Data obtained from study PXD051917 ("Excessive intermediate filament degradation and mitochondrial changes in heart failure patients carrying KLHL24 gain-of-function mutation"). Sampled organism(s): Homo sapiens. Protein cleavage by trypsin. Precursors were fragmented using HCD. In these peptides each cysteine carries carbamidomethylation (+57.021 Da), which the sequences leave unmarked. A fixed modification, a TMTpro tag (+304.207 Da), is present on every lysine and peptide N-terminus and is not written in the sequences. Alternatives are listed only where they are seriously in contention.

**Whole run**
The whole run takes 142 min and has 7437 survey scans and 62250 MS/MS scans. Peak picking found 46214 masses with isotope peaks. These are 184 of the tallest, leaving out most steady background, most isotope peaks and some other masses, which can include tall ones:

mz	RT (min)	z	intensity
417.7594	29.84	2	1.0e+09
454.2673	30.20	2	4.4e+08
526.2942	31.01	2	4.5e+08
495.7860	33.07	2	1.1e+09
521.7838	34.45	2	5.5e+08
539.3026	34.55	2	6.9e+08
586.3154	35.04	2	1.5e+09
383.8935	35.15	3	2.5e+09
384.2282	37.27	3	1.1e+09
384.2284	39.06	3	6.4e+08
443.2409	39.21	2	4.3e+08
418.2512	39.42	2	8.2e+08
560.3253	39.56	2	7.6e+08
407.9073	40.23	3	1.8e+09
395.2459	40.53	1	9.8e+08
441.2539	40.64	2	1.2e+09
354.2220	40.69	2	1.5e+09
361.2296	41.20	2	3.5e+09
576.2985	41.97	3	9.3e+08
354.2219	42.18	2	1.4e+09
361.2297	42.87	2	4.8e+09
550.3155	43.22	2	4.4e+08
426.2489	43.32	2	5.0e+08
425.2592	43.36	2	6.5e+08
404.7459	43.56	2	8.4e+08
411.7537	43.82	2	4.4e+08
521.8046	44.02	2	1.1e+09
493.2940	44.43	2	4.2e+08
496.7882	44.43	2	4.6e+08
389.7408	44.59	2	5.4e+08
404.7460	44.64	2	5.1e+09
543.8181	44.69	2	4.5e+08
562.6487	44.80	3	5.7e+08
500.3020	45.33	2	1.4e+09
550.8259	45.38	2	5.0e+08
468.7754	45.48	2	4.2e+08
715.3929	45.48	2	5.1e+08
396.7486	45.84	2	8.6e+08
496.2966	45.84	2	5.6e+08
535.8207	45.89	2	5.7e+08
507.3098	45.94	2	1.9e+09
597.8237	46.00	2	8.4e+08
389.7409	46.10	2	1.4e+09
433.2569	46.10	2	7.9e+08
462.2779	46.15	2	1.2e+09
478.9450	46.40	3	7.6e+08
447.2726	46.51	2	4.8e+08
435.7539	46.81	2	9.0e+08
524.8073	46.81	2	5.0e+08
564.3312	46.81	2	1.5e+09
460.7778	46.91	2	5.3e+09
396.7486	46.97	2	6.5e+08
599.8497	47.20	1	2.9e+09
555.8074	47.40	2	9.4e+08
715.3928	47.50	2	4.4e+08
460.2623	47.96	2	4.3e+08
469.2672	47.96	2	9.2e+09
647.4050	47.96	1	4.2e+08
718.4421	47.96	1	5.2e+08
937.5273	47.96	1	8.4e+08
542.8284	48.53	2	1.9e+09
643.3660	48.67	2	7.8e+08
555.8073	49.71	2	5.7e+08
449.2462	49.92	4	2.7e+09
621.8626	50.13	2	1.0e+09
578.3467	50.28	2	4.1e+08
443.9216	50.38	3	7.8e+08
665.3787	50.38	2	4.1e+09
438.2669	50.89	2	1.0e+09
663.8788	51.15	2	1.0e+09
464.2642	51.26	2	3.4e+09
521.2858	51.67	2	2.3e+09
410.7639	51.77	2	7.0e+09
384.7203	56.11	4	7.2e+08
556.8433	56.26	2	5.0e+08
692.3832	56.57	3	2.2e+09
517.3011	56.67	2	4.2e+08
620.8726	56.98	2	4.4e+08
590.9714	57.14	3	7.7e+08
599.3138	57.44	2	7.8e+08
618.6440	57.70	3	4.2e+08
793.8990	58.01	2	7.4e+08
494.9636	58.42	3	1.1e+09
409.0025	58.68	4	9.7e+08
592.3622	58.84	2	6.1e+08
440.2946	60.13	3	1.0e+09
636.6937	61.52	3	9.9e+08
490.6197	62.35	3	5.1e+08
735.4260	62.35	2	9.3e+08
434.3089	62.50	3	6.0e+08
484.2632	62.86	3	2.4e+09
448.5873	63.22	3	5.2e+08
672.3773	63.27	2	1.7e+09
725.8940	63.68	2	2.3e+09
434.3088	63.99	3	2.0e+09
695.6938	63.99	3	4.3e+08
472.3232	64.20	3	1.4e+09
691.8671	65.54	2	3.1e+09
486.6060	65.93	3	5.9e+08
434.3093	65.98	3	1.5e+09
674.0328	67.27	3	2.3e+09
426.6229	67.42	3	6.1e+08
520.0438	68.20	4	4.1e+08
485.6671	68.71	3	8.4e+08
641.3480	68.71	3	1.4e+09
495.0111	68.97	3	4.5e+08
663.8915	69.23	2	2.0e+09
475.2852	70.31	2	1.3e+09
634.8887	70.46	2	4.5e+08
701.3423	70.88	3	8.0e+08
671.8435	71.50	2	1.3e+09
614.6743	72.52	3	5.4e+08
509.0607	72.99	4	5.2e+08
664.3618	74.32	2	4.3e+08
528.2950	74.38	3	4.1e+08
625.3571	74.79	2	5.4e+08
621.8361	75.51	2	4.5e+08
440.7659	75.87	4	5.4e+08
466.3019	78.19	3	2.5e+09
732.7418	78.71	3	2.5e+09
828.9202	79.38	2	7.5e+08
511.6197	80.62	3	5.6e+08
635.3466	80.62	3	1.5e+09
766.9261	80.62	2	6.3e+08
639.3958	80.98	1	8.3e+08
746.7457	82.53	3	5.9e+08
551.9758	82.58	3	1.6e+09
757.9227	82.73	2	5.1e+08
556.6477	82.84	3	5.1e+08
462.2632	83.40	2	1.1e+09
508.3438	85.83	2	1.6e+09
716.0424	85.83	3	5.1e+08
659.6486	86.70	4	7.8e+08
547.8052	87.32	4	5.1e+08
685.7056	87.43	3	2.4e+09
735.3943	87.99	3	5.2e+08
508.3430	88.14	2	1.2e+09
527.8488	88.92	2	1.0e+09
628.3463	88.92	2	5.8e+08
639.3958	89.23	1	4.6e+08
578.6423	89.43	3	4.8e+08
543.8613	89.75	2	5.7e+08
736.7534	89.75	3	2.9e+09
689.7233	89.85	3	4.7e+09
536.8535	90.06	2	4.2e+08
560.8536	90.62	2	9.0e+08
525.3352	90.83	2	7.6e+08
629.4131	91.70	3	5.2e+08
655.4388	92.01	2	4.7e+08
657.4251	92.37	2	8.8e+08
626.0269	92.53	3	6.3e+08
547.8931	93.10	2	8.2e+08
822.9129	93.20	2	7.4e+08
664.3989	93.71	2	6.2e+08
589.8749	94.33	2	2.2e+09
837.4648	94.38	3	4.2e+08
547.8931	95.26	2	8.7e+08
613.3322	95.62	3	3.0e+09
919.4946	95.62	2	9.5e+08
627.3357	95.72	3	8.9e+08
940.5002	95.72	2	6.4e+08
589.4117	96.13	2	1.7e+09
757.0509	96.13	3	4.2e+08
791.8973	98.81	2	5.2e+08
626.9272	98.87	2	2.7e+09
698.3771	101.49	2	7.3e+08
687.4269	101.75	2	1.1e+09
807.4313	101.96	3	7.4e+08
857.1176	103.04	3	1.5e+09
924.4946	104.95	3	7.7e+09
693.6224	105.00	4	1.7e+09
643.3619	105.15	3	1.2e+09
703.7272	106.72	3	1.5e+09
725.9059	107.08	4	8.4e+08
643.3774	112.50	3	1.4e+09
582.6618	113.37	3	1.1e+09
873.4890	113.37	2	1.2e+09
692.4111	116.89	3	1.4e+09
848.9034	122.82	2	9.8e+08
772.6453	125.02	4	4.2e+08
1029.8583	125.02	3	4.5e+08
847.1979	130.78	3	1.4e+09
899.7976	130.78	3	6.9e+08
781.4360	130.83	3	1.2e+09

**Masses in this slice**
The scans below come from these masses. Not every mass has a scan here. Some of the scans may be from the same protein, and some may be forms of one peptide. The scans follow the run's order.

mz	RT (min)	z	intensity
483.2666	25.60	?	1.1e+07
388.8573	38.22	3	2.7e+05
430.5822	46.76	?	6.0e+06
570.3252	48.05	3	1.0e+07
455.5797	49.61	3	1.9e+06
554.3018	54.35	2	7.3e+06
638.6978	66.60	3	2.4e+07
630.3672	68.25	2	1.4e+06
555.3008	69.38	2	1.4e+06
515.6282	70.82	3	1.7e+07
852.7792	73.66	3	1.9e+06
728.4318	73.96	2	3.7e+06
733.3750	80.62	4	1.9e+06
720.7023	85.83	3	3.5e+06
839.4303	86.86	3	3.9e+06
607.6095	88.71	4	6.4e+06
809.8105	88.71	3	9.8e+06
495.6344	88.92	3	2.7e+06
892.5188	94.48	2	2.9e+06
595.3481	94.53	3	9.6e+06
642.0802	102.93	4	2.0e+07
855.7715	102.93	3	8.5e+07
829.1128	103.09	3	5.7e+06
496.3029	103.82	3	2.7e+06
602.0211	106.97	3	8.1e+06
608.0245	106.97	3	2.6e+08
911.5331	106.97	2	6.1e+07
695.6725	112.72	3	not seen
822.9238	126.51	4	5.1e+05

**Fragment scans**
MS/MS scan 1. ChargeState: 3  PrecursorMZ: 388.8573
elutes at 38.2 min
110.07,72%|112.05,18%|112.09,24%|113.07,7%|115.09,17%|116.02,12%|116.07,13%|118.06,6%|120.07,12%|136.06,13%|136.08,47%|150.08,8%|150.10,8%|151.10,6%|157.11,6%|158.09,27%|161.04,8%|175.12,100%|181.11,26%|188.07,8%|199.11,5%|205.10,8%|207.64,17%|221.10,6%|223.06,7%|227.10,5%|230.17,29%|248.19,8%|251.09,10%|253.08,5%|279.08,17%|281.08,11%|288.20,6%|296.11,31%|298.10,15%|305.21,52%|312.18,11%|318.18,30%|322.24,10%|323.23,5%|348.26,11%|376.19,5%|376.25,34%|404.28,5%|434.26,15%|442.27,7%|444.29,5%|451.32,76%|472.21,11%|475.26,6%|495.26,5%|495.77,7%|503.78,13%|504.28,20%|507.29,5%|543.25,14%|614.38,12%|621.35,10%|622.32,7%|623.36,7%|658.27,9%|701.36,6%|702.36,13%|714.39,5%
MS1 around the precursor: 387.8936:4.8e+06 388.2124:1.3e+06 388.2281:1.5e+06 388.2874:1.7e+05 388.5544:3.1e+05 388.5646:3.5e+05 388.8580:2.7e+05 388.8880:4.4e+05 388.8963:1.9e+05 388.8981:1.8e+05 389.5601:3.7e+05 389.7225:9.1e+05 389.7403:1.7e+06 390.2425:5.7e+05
Candidates, best first: {"AMDACHR": "high"}
From: WD repeat-containing protein 81 (WDR81, Q562E7)
Marked peaks: imm. H 110.07; imm. R-NH3 112.09; y1-H2O+ 157.11; y1-NH3+ 158.09; y1+ 175.12; cleaved tag 305.21; y2+ 312.18; a1+ 348.26; b1+ 376.25; y3+ 472.21; b2+ 507.29; y4+ 543.25; b3+ 622.32; y5+ 658.27

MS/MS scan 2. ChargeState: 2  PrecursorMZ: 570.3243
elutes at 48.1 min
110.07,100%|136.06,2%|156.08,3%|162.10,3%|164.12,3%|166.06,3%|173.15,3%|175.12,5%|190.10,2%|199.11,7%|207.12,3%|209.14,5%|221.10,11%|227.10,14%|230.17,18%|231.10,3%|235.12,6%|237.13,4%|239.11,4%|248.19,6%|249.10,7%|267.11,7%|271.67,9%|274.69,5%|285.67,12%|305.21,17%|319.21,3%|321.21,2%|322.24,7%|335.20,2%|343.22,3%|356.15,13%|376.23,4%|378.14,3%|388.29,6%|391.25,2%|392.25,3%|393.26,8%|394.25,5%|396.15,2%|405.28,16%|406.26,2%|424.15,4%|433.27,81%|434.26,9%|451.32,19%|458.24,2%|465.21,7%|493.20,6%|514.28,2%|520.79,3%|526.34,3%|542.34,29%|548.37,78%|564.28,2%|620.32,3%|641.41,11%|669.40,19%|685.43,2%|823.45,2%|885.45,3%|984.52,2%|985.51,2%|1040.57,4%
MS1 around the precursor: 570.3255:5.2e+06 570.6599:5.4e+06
Candidates, best first: unassigned

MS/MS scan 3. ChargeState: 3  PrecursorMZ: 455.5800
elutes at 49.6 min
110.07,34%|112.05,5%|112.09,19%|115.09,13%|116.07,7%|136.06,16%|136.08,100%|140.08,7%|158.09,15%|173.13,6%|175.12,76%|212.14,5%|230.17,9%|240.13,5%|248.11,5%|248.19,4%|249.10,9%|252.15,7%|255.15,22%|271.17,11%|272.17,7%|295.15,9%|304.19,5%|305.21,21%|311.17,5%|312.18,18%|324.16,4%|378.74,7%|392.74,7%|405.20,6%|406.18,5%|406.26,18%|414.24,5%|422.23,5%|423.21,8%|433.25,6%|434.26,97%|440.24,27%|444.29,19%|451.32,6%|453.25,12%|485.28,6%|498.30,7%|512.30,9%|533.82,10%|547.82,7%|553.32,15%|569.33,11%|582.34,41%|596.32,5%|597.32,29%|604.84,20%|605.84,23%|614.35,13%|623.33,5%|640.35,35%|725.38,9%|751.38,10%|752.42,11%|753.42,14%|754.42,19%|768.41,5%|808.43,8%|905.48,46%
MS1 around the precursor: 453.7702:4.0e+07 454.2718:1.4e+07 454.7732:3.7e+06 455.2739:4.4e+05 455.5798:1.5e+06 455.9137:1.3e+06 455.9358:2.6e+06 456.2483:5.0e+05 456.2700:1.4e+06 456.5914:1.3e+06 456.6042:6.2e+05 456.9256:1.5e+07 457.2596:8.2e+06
Candidates, best first: {"EYQSLQHR": "high"}
From: REST corepressor 3 (RCOR3, Q9P2K3)
Marked peaks: imm. H 110.07; imm. R-NH3 112.09; imm. Y 136.08; y1-NH3+ 158.09; y1+ 175.12; y2-NH3+ 295.15; cleaved tag 305.21; y2+ 312.18; a1+ 406.26; y3-H2O+ 422.23; y3-NH3+ 423.21; b1+ 434.26; y3+ 440.24; y4+ 553.32; a2+ 569.33; b2+ 597.32; y5-NH3+ 623.33; y5+ 640.35; b3+ 725.38; y6-NH3+ 751.38; y6+ 768.41
Likely also present: RPPEPAAAPR (3+), giving y2+ 272.17; y4+ 414.24; y5+ 485.28; y6+ 582.34; y8+ 808.43; y9+ 905.48

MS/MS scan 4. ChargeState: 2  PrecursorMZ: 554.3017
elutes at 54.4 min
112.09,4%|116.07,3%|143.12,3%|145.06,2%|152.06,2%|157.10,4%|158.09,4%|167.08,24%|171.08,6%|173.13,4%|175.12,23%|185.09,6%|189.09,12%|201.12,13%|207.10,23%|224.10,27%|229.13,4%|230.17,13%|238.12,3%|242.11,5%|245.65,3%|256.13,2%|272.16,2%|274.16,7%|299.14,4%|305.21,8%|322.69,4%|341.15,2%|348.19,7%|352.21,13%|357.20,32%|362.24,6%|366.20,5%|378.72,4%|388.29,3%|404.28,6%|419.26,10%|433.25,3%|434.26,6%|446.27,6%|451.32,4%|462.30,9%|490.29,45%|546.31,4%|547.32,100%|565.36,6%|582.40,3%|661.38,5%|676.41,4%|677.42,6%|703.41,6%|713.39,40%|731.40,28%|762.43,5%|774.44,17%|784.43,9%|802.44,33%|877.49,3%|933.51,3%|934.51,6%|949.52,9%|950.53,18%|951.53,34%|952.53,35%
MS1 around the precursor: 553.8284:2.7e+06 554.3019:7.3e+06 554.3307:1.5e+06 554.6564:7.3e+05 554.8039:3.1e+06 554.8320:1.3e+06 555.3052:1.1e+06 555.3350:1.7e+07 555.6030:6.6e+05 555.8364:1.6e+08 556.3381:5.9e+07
Candidates, best first: {"GGAGPSAVTS": "fairly high"}
From: Phospholipid scramblase 3 (PLSCR3, Q9NRY6)
Marked peaks: PS-CO internal 157.10; PS-H2O internal 167.08; VT-CO internal 173.13; PS internal 185.09; y2-H2O+ 189.09; VT internal 201.12; y2+ 207.10; GPS-H2O internal 224.10; PSA-H2O internal 238.12; GPS internal 242.11; PSA internal 256.13; AVT internal 272.16; cleaved tag 305.21; b1+ 362.24; b2+ 419.26; a3+ 462.30; b3+ 490.29; b4+ 547.32; b6-H2O+ 713.39; b6+ 731.40; a7+ 774.44; b7-H2O+ 784.43; b7+ 802.44

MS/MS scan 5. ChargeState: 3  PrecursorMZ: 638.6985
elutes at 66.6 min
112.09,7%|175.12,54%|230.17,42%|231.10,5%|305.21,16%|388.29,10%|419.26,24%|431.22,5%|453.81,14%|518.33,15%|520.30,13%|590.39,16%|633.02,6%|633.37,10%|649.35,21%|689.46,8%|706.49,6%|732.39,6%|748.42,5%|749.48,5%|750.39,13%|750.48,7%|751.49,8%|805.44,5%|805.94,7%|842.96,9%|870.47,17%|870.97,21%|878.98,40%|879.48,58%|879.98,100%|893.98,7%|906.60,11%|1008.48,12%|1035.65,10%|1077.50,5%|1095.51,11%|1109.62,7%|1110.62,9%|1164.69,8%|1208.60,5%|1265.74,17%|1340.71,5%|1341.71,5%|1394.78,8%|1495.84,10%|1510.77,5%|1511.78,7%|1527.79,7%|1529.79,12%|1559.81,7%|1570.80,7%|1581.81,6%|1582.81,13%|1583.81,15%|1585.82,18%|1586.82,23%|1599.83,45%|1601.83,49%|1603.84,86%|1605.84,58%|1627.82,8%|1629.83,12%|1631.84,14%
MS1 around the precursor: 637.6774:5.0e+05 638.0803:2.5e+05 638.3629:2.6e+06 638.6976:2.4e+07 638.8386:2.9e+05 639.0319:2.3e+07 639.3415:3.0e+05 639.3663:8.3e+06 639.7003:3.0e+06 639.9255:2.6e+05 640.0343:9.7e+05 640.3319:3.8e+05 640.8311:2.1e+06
Candidates, best first: {"NTETEESLVKR": "high"}
From: Guanylate kinase (GUK1, Q16774)
Marked peaks: imm. R-NH3 112.09; y1+ 175.12; cleaved tag 305.21; b1+ 419.26; y5++ 453.81; y6++ 518.33; b2+ 520.30; y2-NH3+ 590.39; precursor-NH3+++ 633.02; y8++ 633.37; b3+ 649.35; y3-NH3+ 689.46; y3+ 706.49; b4-H2O+ 732.39; y10++ 748.42; b4+ 750.39; y5+ 906.60; b6+ 1008.48; y6+ 1035.65; b7-H2O+ 1077.50; b7+ 1095.51; y7+ 1164.69; b8+ 1208.60; y8+ 1265.74; y9+ 1394.78; y10+ 1495.84

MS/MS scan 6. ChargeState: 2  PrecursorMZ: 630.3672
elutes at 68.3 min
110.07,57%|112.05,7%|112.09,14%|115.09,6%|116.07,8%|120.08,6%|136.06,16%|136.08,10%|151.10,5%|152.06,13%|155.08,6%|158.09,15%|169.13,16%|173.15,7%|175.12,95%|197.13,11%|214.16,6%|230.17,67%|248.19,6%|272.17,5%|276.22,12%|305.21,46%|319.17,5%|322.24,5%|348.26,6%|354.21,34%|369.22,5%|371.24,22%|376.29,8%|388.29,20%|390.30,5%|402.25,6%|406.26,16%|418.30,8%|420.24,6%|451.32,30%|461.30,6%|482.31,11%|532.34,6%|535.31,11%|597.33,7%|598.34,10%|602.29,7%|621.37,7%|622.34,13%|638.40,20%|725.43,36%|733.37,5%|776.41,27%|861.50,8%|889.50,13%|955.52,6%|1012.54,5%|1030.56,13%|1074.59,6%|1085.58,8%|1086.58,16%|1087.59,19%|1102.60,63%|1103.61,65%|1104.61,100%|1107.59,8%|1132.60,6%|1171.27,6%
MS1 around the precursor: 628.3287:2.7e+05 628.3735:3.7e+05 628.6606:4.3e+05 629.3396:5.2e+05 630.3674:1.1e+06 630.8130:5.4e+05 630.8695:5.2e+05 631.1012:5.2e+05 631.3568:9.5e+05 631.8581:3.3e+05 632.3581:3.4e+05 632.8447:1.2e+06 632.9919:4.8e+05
Candidates, best first: {"TESPGIPVR": "high"}
From: Zinc finger protein 362 (ZNF362, Q5T0B9)
Marked peaks: imm. R-NH3 112.09; y1-NH3+ 158.09; y1+ 175.12; cleaved tag 305.21; y3-NH3+ 354.21; y3+ 371.24; b1+ 406.26; b2+ 535.31; b3+ 622.34; y6+ 638.40; y7+ 725.43; b5+ 776.41; a6+ 861.50; b6+ 889.50

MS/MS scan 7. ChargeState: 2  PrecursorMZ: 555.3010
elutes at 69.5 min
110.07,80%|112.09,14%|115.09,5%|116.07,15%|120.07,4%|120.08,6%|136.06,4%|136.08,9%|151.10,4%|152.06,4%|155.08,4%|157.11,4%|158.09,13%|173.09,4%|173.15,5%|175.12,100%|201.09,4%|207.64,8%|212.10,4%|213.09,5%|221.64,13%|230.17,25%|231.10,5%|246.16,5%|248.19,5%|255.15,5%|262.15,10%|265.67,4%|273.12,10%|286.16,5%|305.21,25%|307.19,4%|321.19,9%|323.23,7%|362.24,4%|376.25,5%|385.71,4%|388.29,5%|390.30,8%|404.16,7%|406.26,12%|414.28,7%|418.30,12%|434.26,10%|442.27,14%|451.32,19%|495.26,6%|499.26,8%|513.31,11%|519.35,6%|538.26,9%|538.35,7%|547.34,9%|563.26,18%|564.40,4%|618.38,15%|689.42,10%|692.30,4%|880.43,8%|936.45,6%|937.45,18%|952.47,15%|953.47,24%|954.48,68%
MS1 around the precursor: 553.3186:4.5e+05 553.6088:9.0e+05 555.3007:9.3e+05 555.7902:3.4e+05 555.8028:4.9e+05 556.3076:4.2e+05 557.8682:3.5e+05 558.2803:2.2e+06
Candidates, best first: {"IEAAMDR": "fairly high"}
From: Afadin (AFDN, P55196)
Marked peaks: imm. R-NH3 112.09; y1-H2O+ 157.11; y1-NH3+ 158.09; y1+ 175.12; y2-NH3+ 273.12; cleaved tag 305.21; a1+ 390.30; y3-NH3+ 404.16; b1+ 418.30; a2+ 519.35; b2+ 547.34; y5+ 563.26; b3+ 618.38; b4+ 689.42; y6+ 692.30

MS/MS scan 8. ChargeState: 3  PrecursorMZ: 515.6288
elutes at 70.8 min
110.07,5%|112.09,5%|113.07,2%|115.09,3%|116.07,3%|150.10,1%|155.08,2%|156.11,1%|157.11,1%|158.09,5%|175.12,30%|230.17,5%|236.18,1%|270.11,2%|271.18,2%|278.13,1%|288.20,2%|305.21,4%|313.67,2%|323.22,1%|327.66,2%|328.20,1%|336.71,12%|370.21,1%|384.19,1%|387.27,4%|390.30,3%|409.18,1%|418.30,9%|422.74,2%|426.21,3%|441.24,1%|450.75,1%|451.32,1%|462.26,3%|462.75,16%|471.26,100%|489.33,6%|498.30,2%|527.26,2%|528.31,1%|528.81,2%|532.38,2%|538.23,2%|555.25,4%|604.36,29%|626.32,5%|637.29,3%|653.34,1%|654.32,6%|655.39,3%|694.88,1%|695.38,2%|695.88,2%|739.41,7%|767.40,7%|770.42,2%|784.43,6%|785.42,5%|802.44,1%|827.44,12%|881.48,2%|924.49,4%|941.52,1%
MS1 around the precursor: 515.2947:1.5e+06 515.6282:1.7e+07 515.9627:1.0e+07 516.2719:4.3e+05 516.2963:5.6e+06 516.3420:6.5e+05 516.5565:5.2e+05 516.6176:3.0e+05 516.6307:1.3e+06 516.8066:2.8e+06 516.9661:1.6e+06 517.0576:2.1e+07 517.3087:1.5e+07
Candidates, best first: {"LADPGDREVLR": "high"}
From: Phospholipid scramblase 3 (PLSCR3, Q9NRY6)
Marked peaks: imm. R-NH3 112.09; PG internal 155.08; y1-H2O+ 157.11; y1-NH3+ 158.09; y1+ 175.12; DPG internal 270.11; y2-NH3+ 271.18; y2+ 288.20; cleaved tag 305.21; y5-NH3++ 328.20; y5++ 336.71; y3+ 387.27; a1+ 390.30; b1+ 418.30; y7++ 422.74; PGDR internal 426.21; y8-H2O++ 462.26; y8-NH3++ 462.75; y8++ 471.26; b2+ 489.33; y4-H2O+ 498.30; PGDRE internal 555.25; b3+ 604.36; PGDREV internal 654.32; y5-NH3+ 655.39; y6-NH3+ 770.42; y7-NH3+ 827.44; y8-NH3+ 924.49; y8+ 941.52

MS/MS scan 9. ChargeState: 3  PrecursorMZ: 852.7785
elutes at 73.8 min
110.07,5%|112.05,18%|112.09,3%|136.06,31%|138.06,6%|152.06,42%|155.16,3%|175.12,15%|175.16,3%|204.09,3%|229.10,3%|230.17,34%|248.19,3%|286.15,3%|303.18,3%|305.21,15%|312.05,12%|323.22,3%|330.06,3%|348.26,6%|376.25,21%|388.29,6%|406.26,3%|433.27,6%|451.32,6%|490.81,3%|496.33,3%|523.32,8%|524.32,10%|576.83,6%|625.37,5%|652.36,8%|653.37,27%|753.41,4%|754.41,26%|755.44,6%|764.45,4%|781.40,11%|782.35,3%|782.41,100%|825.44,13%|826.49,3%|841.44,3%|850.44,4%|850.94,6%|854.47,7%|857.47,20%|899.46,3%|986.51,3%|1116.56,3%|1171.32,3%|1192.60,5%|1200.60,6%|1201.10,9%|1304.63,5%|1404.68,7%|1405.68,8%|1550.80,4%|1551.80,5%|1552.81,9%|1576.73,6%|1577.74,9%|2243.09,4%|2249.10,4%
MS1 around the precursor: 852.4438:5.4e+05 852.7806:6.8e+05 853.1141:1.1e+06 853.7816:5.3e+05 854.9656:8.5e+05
Candidates, best first: {"QKN(+0.98)GDTSTEEPMLNVQR": "fairly high"}
From: Small ribosomal subunit protein mS34 (MRPS34, P82930)
Marked peaks: imm. R-NH3 112.09; y1+ 175.12; y2-NH3+ 286.15; y2+ 303.18; cleaved tag 305.21; b1+ 433.27; b3++ 490.81; b5++ 576.83; b10-H2O++ 841.44; b10++ 850.44; b10++ isotope 850.94; y7+ 857.47; y8+ 986.51; y12+ 1404.68; y12+ isotope 1405.68; b9-H2O+ 1552.81; y14+ 1576.73; y14+ isotope 1577.74

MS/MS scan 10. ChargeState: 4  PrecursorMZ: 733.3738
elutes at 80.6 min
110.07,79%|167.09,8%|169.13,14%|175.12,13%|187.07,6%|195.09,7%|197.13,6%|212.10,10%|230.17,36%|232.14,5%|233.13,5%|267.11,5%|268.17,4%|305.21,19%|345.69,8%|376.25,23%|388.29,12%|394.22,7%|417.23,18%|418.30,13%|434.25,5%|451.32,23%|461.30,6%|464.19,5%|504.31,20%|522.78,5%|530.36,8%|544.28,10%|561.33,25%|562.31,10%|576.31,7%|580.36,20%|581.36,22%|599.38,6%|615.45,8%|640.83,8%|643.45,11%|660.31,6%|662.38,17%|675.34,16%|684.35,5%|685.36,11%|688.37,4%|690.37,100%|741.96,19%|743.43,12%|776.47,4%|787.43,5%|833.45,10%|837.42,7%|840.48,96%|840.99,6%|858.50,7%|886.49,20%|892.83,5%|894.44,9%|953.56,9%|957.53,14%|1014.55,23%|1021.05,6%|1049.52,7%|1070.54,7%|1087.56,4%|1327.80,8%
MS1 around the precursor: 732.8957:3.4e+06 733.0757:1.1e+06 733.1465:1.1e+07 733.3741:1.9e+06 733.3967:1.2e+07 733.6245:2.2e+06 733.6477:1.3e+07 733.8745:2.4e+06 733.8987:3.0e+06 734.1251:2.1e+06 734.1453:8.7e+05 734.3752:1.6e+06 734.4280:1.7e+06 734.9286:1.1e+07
Candidates, best first: {"LYHDPNVNGGTELEPVEGNPYRR": "fairly high"}
From: Nuclear pore complex protein Nup107 (NUP107, P57740)
Marked peaks: imm. H 110.07; y1+ 175.12; cleaved tag 305.21; b4++ 417.23; b1+ 418.30; HDPN internal 464.19; b6++ 522.78; y9++ 544.28; b2+ 581.36; b4+ 833.45; y15++ 837.42; y16++ 894.44; y19++ 1049.52; y9-NH3+ 1070.54; y9+ 1087.56

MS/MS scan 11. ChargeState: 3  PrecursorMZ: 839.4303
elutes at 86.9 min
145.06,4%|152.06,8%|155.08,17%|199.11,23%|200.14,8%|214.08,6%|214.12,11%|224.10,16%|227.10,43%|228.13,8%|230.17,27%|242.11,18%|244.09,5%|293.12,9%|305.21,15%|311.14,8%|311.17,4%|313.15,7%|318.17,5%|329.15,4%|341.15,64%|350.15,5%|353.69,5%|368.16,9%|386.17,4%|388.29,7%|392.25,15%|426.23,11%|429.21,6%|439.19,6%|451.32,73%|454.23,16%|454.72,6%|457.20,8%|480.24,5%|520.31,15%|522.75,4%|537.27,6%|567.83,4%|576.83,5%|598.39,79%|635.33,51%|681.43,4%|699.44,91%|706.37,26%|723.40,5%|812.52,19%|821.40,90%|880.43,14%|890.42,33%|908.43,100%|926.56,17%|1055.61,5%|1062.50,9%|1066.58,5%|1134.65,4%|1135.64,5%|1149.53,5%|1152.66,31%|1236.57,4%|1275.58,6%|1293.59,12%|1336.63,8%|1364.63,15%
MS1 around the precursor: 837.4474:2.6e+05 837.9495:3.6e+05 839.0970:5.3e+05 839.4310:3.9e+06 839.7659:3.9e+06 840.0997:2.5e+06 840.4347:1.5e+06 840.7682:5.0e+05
Candidates, best first: {"SQDADSPGSSGAPENLTFK": "high"}
From: Afadin (AFDN, P55196)
Marked peaks: GS internal 145.06; PG internal 155.08; PE-CO internal 199.11; NL-CO internal 200.14; SPG-H2O internal 224.10; PE internal 227.10; NL internal 228.13; SPG internal 242.11; QD internal 244.09; cleaved tag 305.21; SGAP internal 313.15; SPGS internal 329.15; PEN internal 341.15; PGSSG internal 386.17; b1+ 392.25; y1+ 451.32; PENL internal 454.23; PGSSGA internal 457.20; b2+ 520.31; y7-H2O++ 567.83; y7++ 576.83; y2+ 598.39; b3+ 635.33; y3-H2O+ 681.43; y3+ 699.44; b4+ 706.37; y4+ 812.52; b5+ 821.40; a6+ 880.43; b6-H2O+ 890.42; b6+ 908.43; y5+ 926.56; y6+ 1055.61; b8+ 1062.50; y7-H2O+ 1134.65; y7-NH3+ 1135.64; b9+ 1149.53; y7+ 1152.66; b10+ 1236.57; b11-H2O+ 1275.58; b11+ 1293.59; a12+ 1336.63; b12+ 1364.63

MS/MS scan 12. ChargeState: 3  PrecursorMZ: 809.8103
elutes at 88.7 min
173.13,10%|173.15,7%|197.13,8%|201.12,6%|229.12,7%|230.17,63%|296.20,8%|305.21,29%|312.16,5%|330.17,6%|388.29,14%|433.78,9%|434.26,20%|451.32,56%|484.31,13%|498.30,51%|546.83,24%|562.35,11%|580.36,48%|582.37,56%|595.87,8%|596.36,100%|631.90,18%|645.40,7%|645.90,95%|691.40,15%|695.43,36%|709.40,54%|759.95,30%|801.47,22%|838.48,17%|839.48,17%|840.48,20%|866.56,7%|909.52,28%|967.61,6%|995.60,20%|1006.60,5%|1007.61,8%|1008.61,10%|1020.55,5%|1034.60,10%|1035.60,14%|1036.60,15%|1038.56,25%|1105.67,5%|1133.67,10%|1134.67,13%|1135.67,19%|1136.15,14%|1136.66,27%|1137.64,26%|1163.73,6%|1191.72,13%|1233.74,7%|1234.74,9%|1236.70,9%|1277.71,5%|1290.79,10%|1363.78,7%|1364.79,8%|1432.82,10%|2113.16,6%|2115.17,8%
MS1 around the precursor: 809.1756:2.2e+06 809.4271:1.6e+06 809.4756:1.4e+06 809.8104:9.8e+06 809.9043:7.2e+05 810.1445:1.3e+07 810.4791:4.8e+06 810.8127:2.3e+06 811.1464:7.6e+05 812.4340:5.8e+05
Candidates, best first: {"EKEPVVVETVEEK": "high"}
From: Large ribosomal subunit protein mL50 (MRPL50, Q8N5N7)
Marked peaks: TV-CO internal 173.13; PV internal 197.13; TV internal 201.12; VE internal 229.12; PVV internal 296.20; cleaved tag 305.21; VET-H2O internal 312.16; VET internal 330.17; b2++ 433.78; b1+ 434.26; y1+ 451.32; b3++ 498.30; b4++ 546.83; y2-H2O+ 562.35; y2+ 580.36; b5++ 596.36; b6++ 645.90; y3-H2O+ 691.40; b7++ 695.43; y3+ 709.40; b8++ 759.95; b9-H2O++ 801.47; b2+ 866.56; y5+ 909.52; a3+ 967.61; b3+ 995.60; y6-H2O+ 1020.55; y6+ 1038.56; y7+ 1137.64; a5+ 1163.73; b5+ 1191.72; y8+ 1236.70; b6+ 1290.79; y10+ 1432.82

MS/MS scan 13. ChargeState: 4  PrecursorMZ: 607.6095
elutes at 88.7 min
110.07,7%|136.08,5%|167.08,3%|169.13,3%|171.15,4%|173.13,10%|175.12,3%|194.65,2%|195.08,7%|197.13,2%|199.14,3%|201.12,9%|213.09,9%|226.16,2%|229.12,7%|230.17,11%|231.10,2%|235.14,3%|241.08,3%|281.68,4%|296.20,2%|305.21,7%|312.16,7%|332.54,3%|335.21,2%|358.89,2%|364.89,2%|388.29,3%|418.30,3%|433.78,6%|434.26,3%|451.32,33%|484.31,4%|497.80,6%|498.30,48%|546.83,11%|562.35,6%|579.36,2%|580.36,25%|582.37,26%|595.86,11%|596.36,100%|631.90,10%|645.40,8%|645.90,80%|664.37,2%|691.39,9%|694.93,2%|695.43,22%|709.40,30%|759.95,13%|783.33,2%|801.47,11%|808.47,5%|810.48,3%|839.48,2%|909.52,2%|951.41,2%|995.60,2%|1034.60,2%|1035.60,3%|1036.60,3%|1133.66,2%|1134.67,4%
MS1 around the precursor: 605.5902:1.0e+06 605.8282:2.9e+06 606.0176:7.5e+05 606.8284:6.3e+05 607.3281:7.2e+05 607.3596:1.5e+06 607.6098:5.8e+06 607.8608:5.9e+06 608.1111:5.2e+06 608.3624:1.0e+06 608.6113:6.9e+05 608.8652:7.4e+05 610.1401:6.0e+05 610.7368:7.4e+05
The same neutral mass as scan 12, at another charge and at about the same time. Shared peaks include that scan's b5++, b6++, b7++, b8++, y1+, y2+, y3+ and y5+.
Candidates, best first: {"EKEPVVVETVEEK": "high"}
From: Large ribosomal subunit protein mL50 (MRPL50, Q8N5N7)
Marked peaks: PV-CO internal 169.13; VV-CO internal 171.15; TV-CO internal 173.13; PV internal 197.13; VV internal 199.14; TV internal 201.12; ET-H2O internal 213.09; y1++ 226.16; VE internal 229.12; ET internal 231.10; y2-H2O++ 281.68; PVV internal 296.20; cleaved tag 305.21; b2++ 433.78; b1+ 434.26; y1+ 451.32; b3++ 498.30; b4++ 546.83; y2-H2O+ 562.35; y2+ 580.36; b5++ 596.36; b6++ 645.90; y3-H2O+ 691.39; b7++ 695.43; y3+ 709.40; b8++ 759.95; b9-H2O++ 801.47; y4+ 808.47; b9++ 810.48; y5+ 909.52; b3+ 995.60

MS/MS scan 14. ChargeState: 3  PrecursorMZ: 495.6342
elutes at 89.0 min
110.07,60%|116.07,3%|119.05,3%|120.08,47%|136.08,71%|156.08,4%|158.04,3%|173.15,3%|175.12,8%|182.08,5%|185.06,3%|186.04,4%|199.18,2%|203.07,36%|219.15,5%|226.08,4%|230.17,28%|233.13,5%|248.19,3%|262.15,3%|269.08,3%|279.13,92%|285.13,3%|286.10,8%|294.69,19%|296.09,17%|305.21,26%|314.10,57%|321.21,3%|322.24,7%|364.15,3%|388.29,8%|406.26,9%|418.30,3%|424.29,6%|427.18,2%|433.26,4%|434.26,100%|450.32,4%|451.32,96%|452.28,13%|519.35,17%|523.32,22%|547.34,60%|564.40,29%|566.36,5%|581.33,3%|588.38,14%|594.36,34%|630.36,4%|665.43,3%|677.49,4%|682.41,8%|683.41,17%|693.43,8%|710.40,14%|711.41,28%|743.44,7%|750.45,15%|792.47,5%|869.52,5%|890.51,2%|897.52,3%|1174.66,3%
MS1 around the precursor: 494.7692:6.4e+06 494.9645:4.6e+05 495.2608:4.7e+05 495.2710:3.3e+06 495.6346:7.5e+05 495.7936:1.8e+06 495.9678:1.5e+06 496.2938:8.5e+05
Candidates, best first: {"FAAVGFHK": "high"}
From: Estradiol 17-beta-dehydrogenase 11 (HSD17B11, Q8NBQ5)
Marked peaks: imm. H 110.07; imm. F 120.08; y2++ 294.69; cleaved tag 305.21; a1+ 424.29; y1+ 451.32; b1+ 452.28; b2+ 523.32; a3+ 566.36; y2+ 588.38; b3+ 594.36; a4+ 665.43; b4+ 693.43; b5+ 750.45; y4+ 792.47; a6+ 869.52; b6+ 897.52

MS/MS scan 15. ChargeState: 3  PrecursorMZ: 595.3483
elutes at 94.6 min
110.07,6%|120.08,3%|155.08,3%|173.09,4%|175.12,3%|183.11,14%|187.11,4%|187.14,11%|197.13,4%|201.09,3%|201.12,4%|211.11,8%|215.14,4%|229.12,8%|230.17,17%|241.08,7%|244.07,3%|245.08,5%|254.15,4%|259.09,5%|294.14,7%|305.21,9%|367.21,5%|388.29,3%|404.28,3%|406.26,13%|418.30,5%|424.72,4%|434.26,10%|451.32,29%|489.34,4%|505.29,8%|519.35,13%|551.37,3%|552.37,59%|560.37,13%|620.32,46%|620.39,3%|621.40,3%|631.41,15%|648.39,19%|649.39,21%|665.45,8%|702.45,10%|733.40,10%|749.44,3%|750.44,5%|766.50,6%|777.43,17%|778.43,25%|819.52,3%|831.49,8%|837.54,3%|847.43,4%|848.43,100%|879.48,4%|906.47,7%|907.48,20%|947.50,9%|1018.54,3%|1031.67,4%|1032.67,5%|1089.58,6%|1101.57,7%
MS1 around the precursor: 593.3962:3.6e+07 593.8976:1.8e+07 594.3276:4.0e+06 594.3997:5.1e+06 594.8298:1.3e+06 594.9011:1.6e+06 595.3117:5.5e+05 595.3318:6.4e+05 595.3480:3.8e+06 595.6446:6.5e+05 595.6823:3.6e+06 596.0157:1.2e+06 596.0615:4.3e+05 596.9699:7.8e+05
Candidates, best first: {"EADLDVATITK": "high"}
From: Nuclear pore complex protein Nup107 (NUP107, P57740)
Marked peaks: AT-H2O internal 155.08; AT internal 173.09; TI-CO internal 187.14; TI-H2O internal 197.13; DL-CO internal 201.12; TI internal 215.14; DL internal 229.12; cleaved tag 305.21; a1+ 406.26; b1+ 434.26; y1+ 451.32; b2+ 505.29; y2+ 552.37; b3+ 620.32; y3+ 665.45; b4+ 733.40; y4+ 766.50; y5-H2O+ 819.52; y5+ 837.54; b5+ 848.43; b6+ 947.50; b7+ 1018.54; b8-H2O+ 1101.57

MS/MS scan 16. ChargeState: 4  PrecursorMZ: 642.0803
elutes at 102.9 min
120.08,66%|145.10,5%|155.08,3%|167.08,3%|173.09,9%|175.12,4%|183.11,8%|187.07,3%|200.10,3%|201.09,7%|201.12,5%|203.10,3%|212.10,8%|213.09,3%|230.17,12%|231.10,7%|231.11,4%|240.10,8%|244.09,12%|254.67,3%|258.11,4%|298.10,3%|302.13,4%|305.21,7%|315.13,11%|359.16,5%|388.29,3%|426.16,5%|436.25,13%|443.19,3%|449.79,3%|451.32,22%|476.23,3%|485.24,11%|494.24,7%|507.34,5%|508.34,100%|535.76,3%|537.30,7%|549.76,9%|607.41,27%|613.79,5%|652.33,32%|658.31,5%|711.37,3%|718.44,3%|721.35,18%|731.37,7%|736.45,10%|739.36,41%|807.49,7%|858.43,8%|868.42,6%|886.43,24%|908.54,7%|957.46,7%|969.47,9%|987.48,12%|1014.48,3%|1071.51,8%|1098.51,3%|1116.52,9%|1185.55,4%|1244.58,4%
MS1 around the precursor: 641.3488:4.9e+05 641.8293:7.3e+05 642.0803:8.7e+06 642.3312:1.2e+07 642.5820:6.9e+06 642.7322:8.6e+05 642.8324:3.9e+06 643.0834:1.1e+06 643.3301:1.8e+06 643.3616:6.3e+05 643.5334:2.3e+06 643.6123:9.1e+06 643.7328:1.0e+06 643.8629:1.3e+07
Candidates, best first: {"MTDSFTEQADQVTAEVGK": "high"}
From: Dihydropteridine reductase (QDPR, P09417)
Marked peaks: imm. F 120.08; TA-CO internal 145.10; TA-H2O internal 155.08; TA internal 173.09; VT-H2O internal 183.11; AD internal 187.07; QA internal 200.10; AE internal 201.09; VT internal 201.12; TE-CO internal 203.10; TE-H2O internal 213.09; TE internal 231.10; EQ-H2O internal 240.10; DQ internal 244.09; y2++ 254.67; EQ internal 258.11; TAE internal 302.13; cleaved tag 305.21; QAD internal 315.13; TEQ internal 359.16; b1+ 436.25; QADQ internal 443.19; y1+ 451.32; y2+ 508.34; b2+ 537.30; y3+ 607.41; b3+ 652.33; a4+ 711.37; y4-H2O+ 718.44; b4-H2O+ 721.35; y4+ 736.45; b4+ 739.36; y5+ 807.49; a5+ 858.43; b5-H2O+ 868.42; b5+ 886.43; y6+ 908.54; b6-H2O+ 969.47; b6+ 987.48; b7-H2O+ 1098.51; b7+ 1116.52; b8+ 1244.58

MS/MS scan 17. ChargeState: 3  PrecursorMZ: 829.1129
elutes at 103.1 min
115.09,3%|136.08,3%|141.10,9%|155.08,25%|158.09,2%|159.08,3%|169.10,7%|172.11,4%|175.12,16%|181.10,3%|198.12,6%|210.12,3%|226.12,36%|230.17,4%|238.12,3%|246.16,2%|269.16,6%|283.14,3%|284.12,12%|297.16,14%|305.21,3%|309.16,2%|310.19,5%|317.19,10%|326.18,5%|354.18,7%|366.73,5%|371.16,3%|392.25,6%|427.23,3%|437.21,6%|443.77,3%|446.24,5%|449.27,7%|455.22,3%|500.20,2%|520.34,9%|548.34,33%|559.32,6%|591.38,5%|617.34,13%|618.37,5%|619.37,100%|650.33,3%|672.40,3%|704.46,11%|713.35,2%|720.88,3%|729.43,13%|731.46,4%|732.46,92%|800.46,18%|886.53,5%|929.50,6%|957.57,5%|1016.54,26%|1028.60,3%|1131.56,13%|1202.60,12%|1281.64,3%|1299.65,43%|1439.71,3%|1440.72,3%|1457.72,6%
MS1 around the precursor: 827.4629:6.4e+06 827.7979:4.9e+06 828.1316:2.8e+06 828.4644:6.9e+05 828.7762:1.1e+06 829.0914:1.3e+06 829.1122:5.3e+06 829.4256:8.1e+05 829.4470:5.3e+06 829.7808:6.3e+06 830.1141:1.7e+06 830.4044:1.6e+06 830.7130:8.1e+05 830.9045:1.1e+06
Candidates, best first: {"SGVALPGAAGTPADSEAGLLEAAR": "high"}
From: Inactive phospholipase C-like protein 1 (PLCL1, Q15111)
Marked peaks: PA-CO internal 141.10; PG internal 155.08; y1-NH3+ 158.09; GT internal 159.08; PA internal 169.10; y1+ 175.12; PGA internal 226.12; y2+ 246.16; PAD internal 284.12; PGAA internal 297.16; cleaved tag 305.21; y3+ 317.19; PGAAG internal 354.18; PADS internal 371.16; b1+ 392.25; y4+ 446.24; b2+ 449.27; PGAAGT internal 455.22; PADSE internal 500.20; a3+ 520.34; b3+ 548.34; y5+ 559.32; a4+ 591.38; b4+ 619.37; y13++ 650.33; y6+ 672.40; a5+ 704.46; y7+ 729.43; b5+ 732.46; y8+ 800.46; b7+ 886.53; y9+ 929.50; b8+ 957.57; y10+ 1016.54; b9+ 1028.60; y11+ 1131.56; y12+ 1202.60; y13-H2O+ 1281.64; y13+ 1299.65; y15-H2O+ 1439.71; y15-H2O+ isotope 1440.72; y15+ 1457.72

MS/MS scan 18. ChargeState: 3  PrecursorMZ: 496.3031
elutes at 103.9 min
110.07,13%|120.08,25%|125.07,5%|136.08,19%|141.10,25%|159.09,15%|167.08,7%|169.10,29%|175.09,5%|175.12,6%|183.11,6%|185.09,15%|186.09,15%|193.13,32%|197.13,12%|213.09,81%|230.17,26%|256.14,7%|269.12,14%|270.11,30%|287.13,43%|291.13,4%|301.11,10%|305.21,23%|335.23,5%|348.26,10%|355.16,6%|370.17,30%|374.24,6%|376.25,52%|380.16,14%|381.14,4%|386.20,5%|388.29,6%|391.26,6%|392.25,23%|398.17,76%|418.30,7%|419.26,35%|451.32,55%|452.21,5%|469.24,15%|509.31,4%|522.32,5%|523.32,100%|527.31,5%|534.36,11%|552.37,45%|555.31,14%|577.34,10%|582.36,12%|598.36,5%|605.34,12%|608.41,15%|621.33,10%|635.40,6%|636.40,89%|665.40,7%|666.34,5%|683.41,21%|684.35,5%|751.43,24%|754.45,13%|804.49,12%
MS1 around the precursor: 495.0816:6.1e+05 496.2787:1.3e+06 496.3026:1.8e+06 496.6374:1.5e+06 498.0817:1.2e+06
Candidates, best first: {"AFLPAMTK": "high"}
From: Estradiol 17-beta-dehydrogenase 11 (HSD17B11, Q8NBQ5)
Marked peaks: imm. F 120.08; cleaved tag 305.21; a1+ 348.26; b1+ 376.25; y1+ 451.32; b2+ 523.32; y2-H2O+ 534.36; y2+ 552.37; a3+ 608.41; b3+ 636.40; y3-H2O+ 665.40; y3+ 683.41; y4+ 754.45; b5+ 804.49

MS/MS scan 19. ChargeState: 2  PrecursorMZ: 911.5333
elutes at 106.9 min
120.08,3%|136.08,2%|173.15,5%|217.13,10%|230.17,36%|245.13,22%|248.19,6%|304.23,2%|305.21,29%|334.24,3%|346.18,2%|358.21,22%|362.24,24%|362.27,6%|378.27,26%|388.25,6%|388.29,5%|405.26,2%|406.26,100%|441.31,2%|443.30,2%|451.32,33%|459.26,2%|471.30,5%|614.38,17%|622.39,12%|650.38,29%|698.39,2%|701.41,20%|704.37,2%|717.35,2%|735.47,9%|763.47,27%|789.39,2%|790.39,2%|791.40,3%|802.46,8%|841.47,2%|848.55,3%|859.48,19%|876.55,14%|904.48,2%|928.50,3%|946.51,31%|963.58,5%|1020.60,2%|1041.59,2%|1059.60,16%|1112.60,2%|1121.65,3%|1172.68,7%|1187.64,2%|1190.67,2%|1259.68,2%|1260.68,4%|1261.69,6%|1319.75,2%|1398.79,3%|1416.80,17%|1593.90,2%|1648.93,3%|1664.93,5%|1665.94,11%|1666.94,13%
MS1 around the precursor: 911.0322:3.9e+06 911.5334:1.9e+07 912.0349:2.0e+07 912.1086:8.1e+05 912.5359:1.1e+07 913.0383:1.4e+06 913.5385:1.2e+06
Candidates, best first: {"TPFLLSGTSYK": "high"}
From: Trifunctional enzyme subunit beta, mitochondrial (HADHB, P55084)
Marked peaks: imm. F 120.08; imm. Y 136.08; PF-CO internal 217.13; PF internal 245.13; cleaved tag 305.21; PFL internal 358.21; a1+ 378.27; b1+ 406.26; y1+ 451.32; PFLL internal 471.30; y2+ 614.38; a3+ 622.39; b3+ 650.38; y3+ 701.41; a4+ 735.47; b4+ 763.47; y4+ 802.46; y5-H2O+ 841.47; a5+ 848.55; y5+ 859.48; b5+ 876.55; y6-H2O+ 928.50; y6+ 946.51; b6+ 963.58; b7+ 1020.60; y7-H2O+ 1041.59; y7+ 1059.60; b8+ 1121.65; y8+ 1172.68; b9-H2O+ 1190.67; y9+ 1319.75; y10-H2O+ 1398.79; y10+ 1416.80

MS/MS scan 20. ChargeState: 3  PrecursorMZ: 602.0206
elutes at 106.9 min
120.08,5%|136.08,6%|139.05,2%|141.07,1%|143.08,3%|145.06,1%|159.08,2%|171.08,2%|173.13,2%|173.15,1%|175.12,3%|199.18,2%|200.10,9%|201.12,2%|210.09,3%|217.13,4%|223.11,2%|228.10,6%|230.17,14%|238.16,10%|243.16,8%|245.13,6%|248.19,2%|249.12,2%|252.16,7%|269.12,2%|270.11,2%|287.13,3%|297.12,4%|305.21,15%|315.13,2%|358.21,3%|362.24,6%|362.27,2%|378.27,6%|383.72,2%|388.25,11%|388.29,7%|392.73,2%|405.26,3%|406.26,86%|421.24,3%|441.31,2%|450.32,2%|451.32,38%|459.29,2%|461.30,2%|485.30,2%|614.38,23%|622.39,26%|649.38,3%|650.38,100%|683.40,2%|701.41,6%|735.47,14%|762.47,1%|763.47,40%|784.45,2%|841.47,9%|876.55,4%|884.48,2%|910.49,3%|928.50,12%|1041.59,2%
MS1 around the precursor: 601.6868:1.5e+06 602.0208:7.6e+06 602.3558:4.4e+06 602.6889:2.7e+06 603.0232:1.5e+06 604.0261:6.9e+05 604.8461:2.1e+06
Relative to scan 19, the neutral mass is about 18.01 Da lighter. Recurring here: that scan's b1+, b3+, b4+, b5+, y1+, y2+ and y3+. Moved by the same mass: scan 19's y4+ to 784.45, y5+ to 841.47, y6+ to 928.50, y7+ to 1041.59.
Candidates, best first: {"TPFLLSGT(-18.01)SYK": "fairly high"}
From: Trifunctional enzyme subunit beta, mitochondrial (HADHB, P55084)
Marked peaks: imm. F 120.08; imm. Y 136.08; GT(-18.01) internal 141.07; T(-18.01)S-CO internal 143.08; SG internal 145.06; T(-18.01)S internal 171.08; LS-CO internal 173.13; LS internal 201.12; SGT(-18.01)-H2O internal 210.09; PF-CO internal 217.13; SGT(-18.01) internal 228.10; PF internal 245.13; cleaved tag 305.21; SGT(-18.01)S internal 315.13; PFL internal 358.21; a1+ 378.27; y4-H2O++ 383.72; y4++ 392.73; b1+ 406.26; y5++ 421.24; y1+ 451.32; b2-H2O+ 485.30; y2+ 614.38; a3+ 622.39; b3+ 650.38; y3-H2O+ 683.40; y3+ 701.41; a4+ 735.47; b4+ 763.47; y4+ 784.45; y5+ 841.47; b5+ 876.55; y6-H2O+ 910.49; y6+ 928.50; y7+ 1041.59

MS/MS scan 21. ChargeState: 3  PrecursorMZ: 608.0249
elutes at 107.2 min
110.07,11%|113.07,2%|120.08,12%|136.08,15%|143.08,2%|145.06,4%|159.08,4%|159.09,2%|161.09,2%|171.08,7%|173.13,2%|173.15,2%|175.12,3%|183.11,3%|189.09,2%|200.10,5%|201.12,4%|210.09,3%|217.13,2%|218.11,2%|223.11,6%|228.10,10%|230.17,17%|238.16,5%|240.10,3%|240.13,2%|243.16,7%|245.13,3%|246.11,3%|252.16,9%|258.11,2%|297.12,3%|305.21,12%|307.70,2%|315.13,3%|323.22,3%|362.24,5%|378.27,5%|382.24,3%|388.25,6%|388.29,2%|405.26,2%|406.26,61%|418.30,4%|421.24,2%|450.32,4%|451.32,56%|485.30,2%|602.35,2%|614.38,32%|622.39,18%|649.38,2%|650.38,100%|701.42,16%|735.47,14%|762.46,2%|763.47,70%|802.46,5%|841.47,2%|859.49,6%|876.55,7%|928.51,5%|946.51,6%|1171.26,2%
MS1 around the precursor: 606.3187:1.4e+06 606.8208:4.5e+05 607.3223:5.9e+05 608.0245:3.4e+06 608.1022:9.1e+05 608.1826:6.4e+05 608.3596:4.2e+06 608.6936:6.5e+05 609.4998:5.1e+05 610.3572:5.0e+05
The same neutral mass as scan 19, in a different charge state and at about the same time. Shared peaks include that scan's b4+, b5+, y1+, y2+, y3+, y4+, y5+ and y6+.
Candidates, best first: {"TPFLLSGTSYK": "high"}
From: Trifunctional enzyme subunit beta, mitochondrial (HADHB, P55084)
Marked peaks: imm. F 120.08; imm. Y 136.08; SG internal 145.06; GT internal 159.08; TS-CO internal 161.09; TS-H2O internal 171.08; LS-CO internal 173.13; LS-H2O internal 183.11; TS internal 189.09; LS internal 201.12; PF-CO internal 217.13; SGT-H2O internal 228.10; PF internal 245.13; SGT internal 246.11; cleaved tag 305.21; y2++ 307.70; a1+ 378.27; b1+ 406.26; y5-H2O++ 421.24; y1+ 451.32; b2-H2O+ 485.30; precursor-NH3+++ 602.35; y2+ 614.38; a3+ 622.39; b3+ 650.38; y3+ 701.42; a4+ 735.47; b4+ 763.47; y4+ 802.46; y5-H2O+ 841.47; y5+ 859.49; b5+ 876.55; y6-H2O+ 928.51; y6+ 946.51

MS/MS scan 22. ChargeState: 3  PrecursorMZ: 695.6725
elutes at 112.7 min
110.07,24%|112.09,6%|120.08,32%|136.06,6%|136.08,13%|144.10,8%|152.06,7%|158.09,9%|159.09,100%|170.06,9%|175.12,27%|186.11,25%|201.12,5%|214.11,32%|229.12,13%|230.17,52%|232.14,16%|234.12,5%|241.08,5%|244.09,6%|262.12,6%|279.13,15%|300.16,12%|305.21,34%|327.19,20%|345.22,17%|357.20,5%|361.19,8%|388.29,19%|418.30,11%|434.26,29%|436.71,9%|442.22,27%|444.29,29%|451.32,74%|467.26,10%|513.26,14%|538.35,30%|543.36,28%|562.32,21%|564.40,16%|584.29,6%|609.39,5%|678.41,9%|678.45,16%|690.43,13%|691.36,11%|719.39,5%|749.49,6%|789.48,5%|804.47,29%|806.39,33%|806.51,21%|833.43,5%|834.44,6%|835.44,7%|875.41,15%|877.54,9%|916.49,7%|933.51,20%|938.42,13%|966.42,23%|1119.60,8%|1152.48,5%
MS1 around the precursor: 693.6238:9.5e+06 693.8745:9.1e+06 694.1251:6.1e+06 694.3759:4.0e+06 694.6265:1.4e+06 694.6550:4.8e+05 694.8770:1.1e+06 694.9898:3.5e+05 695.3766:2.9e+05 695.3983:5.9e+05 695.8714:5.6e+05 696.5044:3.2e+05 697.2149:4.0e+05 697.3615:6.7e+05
Candidates, best first: {"EQEDCWENFVVLGR": "high"}
From: Zinc finger CCHC domain-containing protein 3 (ZCCHC3, Q9NUD5)
Marked peaks: imm. R-NH3 112.09; imm. F 120.08; y1-NH3+ 158.09; imm. W 159.09; y1+ 175.12; y2+ 232.14; NF-CO internal 234.12; EN internal 244.09; NF internal 262.12; cleaved tag 305.21; y3+ 345.22; NFV internal 361.19; b1+ 434.26; y4+ 444.29; y8++ 467.26; y5+ 543.36; b2+ 562.32; y6+ 690.43; b3+ 691.36; y7+ 804.47; b4+ 806.39; y8-NH3+ 916.49; y8+ 933.51; a5+ 938.42; b5+ 966.42; y9+ 1119.60

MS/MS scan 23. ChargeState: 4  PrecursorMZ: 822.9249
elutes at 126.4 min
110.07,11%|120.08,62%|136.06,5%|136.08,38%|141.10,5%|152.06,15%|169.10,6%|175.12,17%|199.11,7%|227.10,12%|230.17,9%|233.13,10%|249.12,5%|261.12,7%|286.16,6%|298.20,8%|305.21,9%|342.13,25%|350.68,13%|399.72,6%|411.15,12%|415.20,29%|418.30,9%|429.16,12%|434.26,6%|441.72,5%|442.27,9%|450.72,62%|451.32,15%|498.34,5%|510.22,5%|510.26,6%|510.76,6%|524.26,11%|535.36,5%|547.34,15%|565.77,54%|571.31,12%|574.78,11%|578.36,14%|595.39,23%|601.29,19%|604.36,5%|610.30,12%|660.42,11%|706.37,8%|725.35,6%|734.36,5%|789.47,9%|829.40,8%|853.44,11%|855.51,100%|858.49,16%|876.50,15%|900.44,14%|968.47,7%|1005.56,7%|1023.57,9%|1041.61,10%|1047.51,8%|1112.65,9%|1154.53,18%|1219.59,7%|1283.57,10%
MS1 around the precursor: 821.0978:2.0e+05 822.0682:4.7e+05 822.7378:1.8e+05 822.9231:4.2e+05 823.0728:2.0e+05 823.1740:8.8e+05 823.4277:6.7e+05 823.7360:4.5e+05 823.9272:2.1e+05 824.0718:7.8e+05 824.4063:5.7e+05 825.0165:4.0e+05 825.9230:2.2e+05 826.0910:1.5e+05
Candidates, best first: {"HEEEAFTAFTPAPEDSLASVPYPPLLR": "high"}
From: Small ribosomal subunit protein mS34 (MRPS34, P82930)
Marked peaks: imm. H 110.07; imm. F 120.08; imm. Y 136.08; PA-CO internal 141.10; PA internal 169.10; y1+ 175.12; TP internal 199.11; PE internal 227.10; PY-CO internal 233.13; FT internal 249.12; PY internal 261.12; b2++ 286.16; y5++ 298.20; cleaved tag 305.21; PED internal 342.13; b3++ 350.68; b4++ 415.20; PEDS internal 429.16; b5-H2O++ 441.72; b1+ 442.27; b5++ 450.72; y4+ 498.34; PAPED internal 510.22; b6++ 524.26; b7-H2O++ 565.77; b2+ 571.31; b7++ 574.78; y5-NH3+ 578.36; y5+ 595.39; b8-H2O++ 601.29; y11-H2O++ 604.36; b8++ 610.30; b10-H2O++ 725.35; b10++ 734.36; b4+ 829.40; y7+ 855.51; b5+ 900.44; y9+ 1041.61; b6+ 1047.51; y10+ 1112.65; b8+ 1219.59
Likely also present: IEIESFYEGEDFSETLTR (3+), giving b2+ 547.34; b3+ 660.42; y6+ 706.37; b4+ 789.47; y7+ 853.44; b5+ 876.50; y8+ 968.47; b6+ 1023.57; y10+ 1154.53; y11+ 1283.57

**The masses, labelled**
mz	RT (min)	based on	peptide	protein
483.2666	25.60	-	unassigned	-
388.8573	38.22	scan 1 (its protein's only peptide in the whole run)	AMDACHR	WDR81 (rests on one peptide)
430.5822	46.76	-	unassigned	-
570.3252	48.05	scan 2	unassigned	-
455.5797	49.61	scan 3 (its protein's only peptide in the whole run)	EYQSLQHR	RCOR3 (rests on one peptide)
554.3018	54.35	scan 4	GGAGPSAVTS	PLSCR3
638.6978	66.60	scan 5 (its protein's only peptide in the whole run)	NTETEESLVKR	GUK1 (rests on one peptide)
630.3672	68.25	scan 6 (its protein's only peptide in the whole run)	TESPGIPVR	ZNF362 (rests on one peptide)
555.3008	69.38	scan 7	IEAAMDR	AFDN
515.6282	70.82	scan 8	LADPGDREVLR	PLSCR3
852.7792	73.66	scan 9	QKN(+0.98)GDTSTEEPMLNVQR	MRPS34
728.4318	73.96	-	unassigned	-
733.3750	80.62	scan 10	LYHDPNVNGGTELEPVEGNPYRR	NUP107
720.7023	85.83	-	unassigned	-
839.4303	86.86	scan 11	SQDADSPGSSGAPENLTFK	AFDN
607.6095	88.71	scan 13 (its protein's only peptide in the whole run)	EKEPVVVETVEEK	MRPL50 (rests on one peptide)
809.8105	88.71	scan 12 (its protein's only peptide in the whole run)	EKEPVVVETVEEK	MRPL50 (rests on one peptide)
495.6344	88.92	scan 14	FAAVGFHK	HSD17B11
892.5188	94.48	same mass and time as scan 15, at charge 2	EADLDVATITK	NUP107
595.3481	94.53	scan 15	EADLDVATITK	NUP107
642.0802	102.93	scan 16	MTDSFTEQADQVTAEVGK	QDPR
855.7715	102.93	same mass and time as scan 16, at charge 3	MTDSFTEQADQVTAEVGK	QDPR
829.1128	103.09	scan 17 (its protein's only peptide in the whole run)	SGVALPGAAGTPADSEAGLLEAAR	PLCL1 (rests on one peptide)
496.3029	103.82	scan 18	AFLPAMTK	HSD17B11
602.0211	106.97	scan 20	TPFLLSGT(-18.01)SYK	HADHB
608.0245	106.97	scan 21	TPFLLSGTSYK	HADHB
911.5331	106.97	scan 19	TPFLLSGTSYK	HADHB
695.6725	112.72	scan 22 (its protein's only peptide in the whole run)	EQEDCWENFVVLGR	ZCCHC3 (rests on one peptide)
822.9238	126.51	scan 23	HEEEAFTAFTPAPEDSLASVPYPPLLR	MRPS34

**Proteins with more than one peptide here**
- Scans 4 and 8: 2 peptides of Phospholipid scramblase 3 (PLSCR3, Q9NRY6). These scans cover residues 141-151 and 286-295 of its 295 residues.
- Scans 7 and 11: 2 peptides of Afadin (AFDN, P55196). These scans cover residues 1292-1298 and 1774-1792 of its 1824 residues.
- Scans 9 and 23: 2 peptides of Small ribosomal subunit protein mS34 (MRPS34, P82930). These scans cover residues 145-171 and 179-195 of its 218 residues.
- Scans 10 and 15: 2 peptides of Nuclear pore complex protein Nup107 (NUP107, P57740). These scans cover residues 383-405 and 627-637 of its 925 residues.
- Scans 14 and 18: 2 peptides of Estradiol 17-beta-dehydrogenase 11 (HSD17B11, Q8NBQ5). These scans cover residues 154-161 and 190-197 of its 300 residues.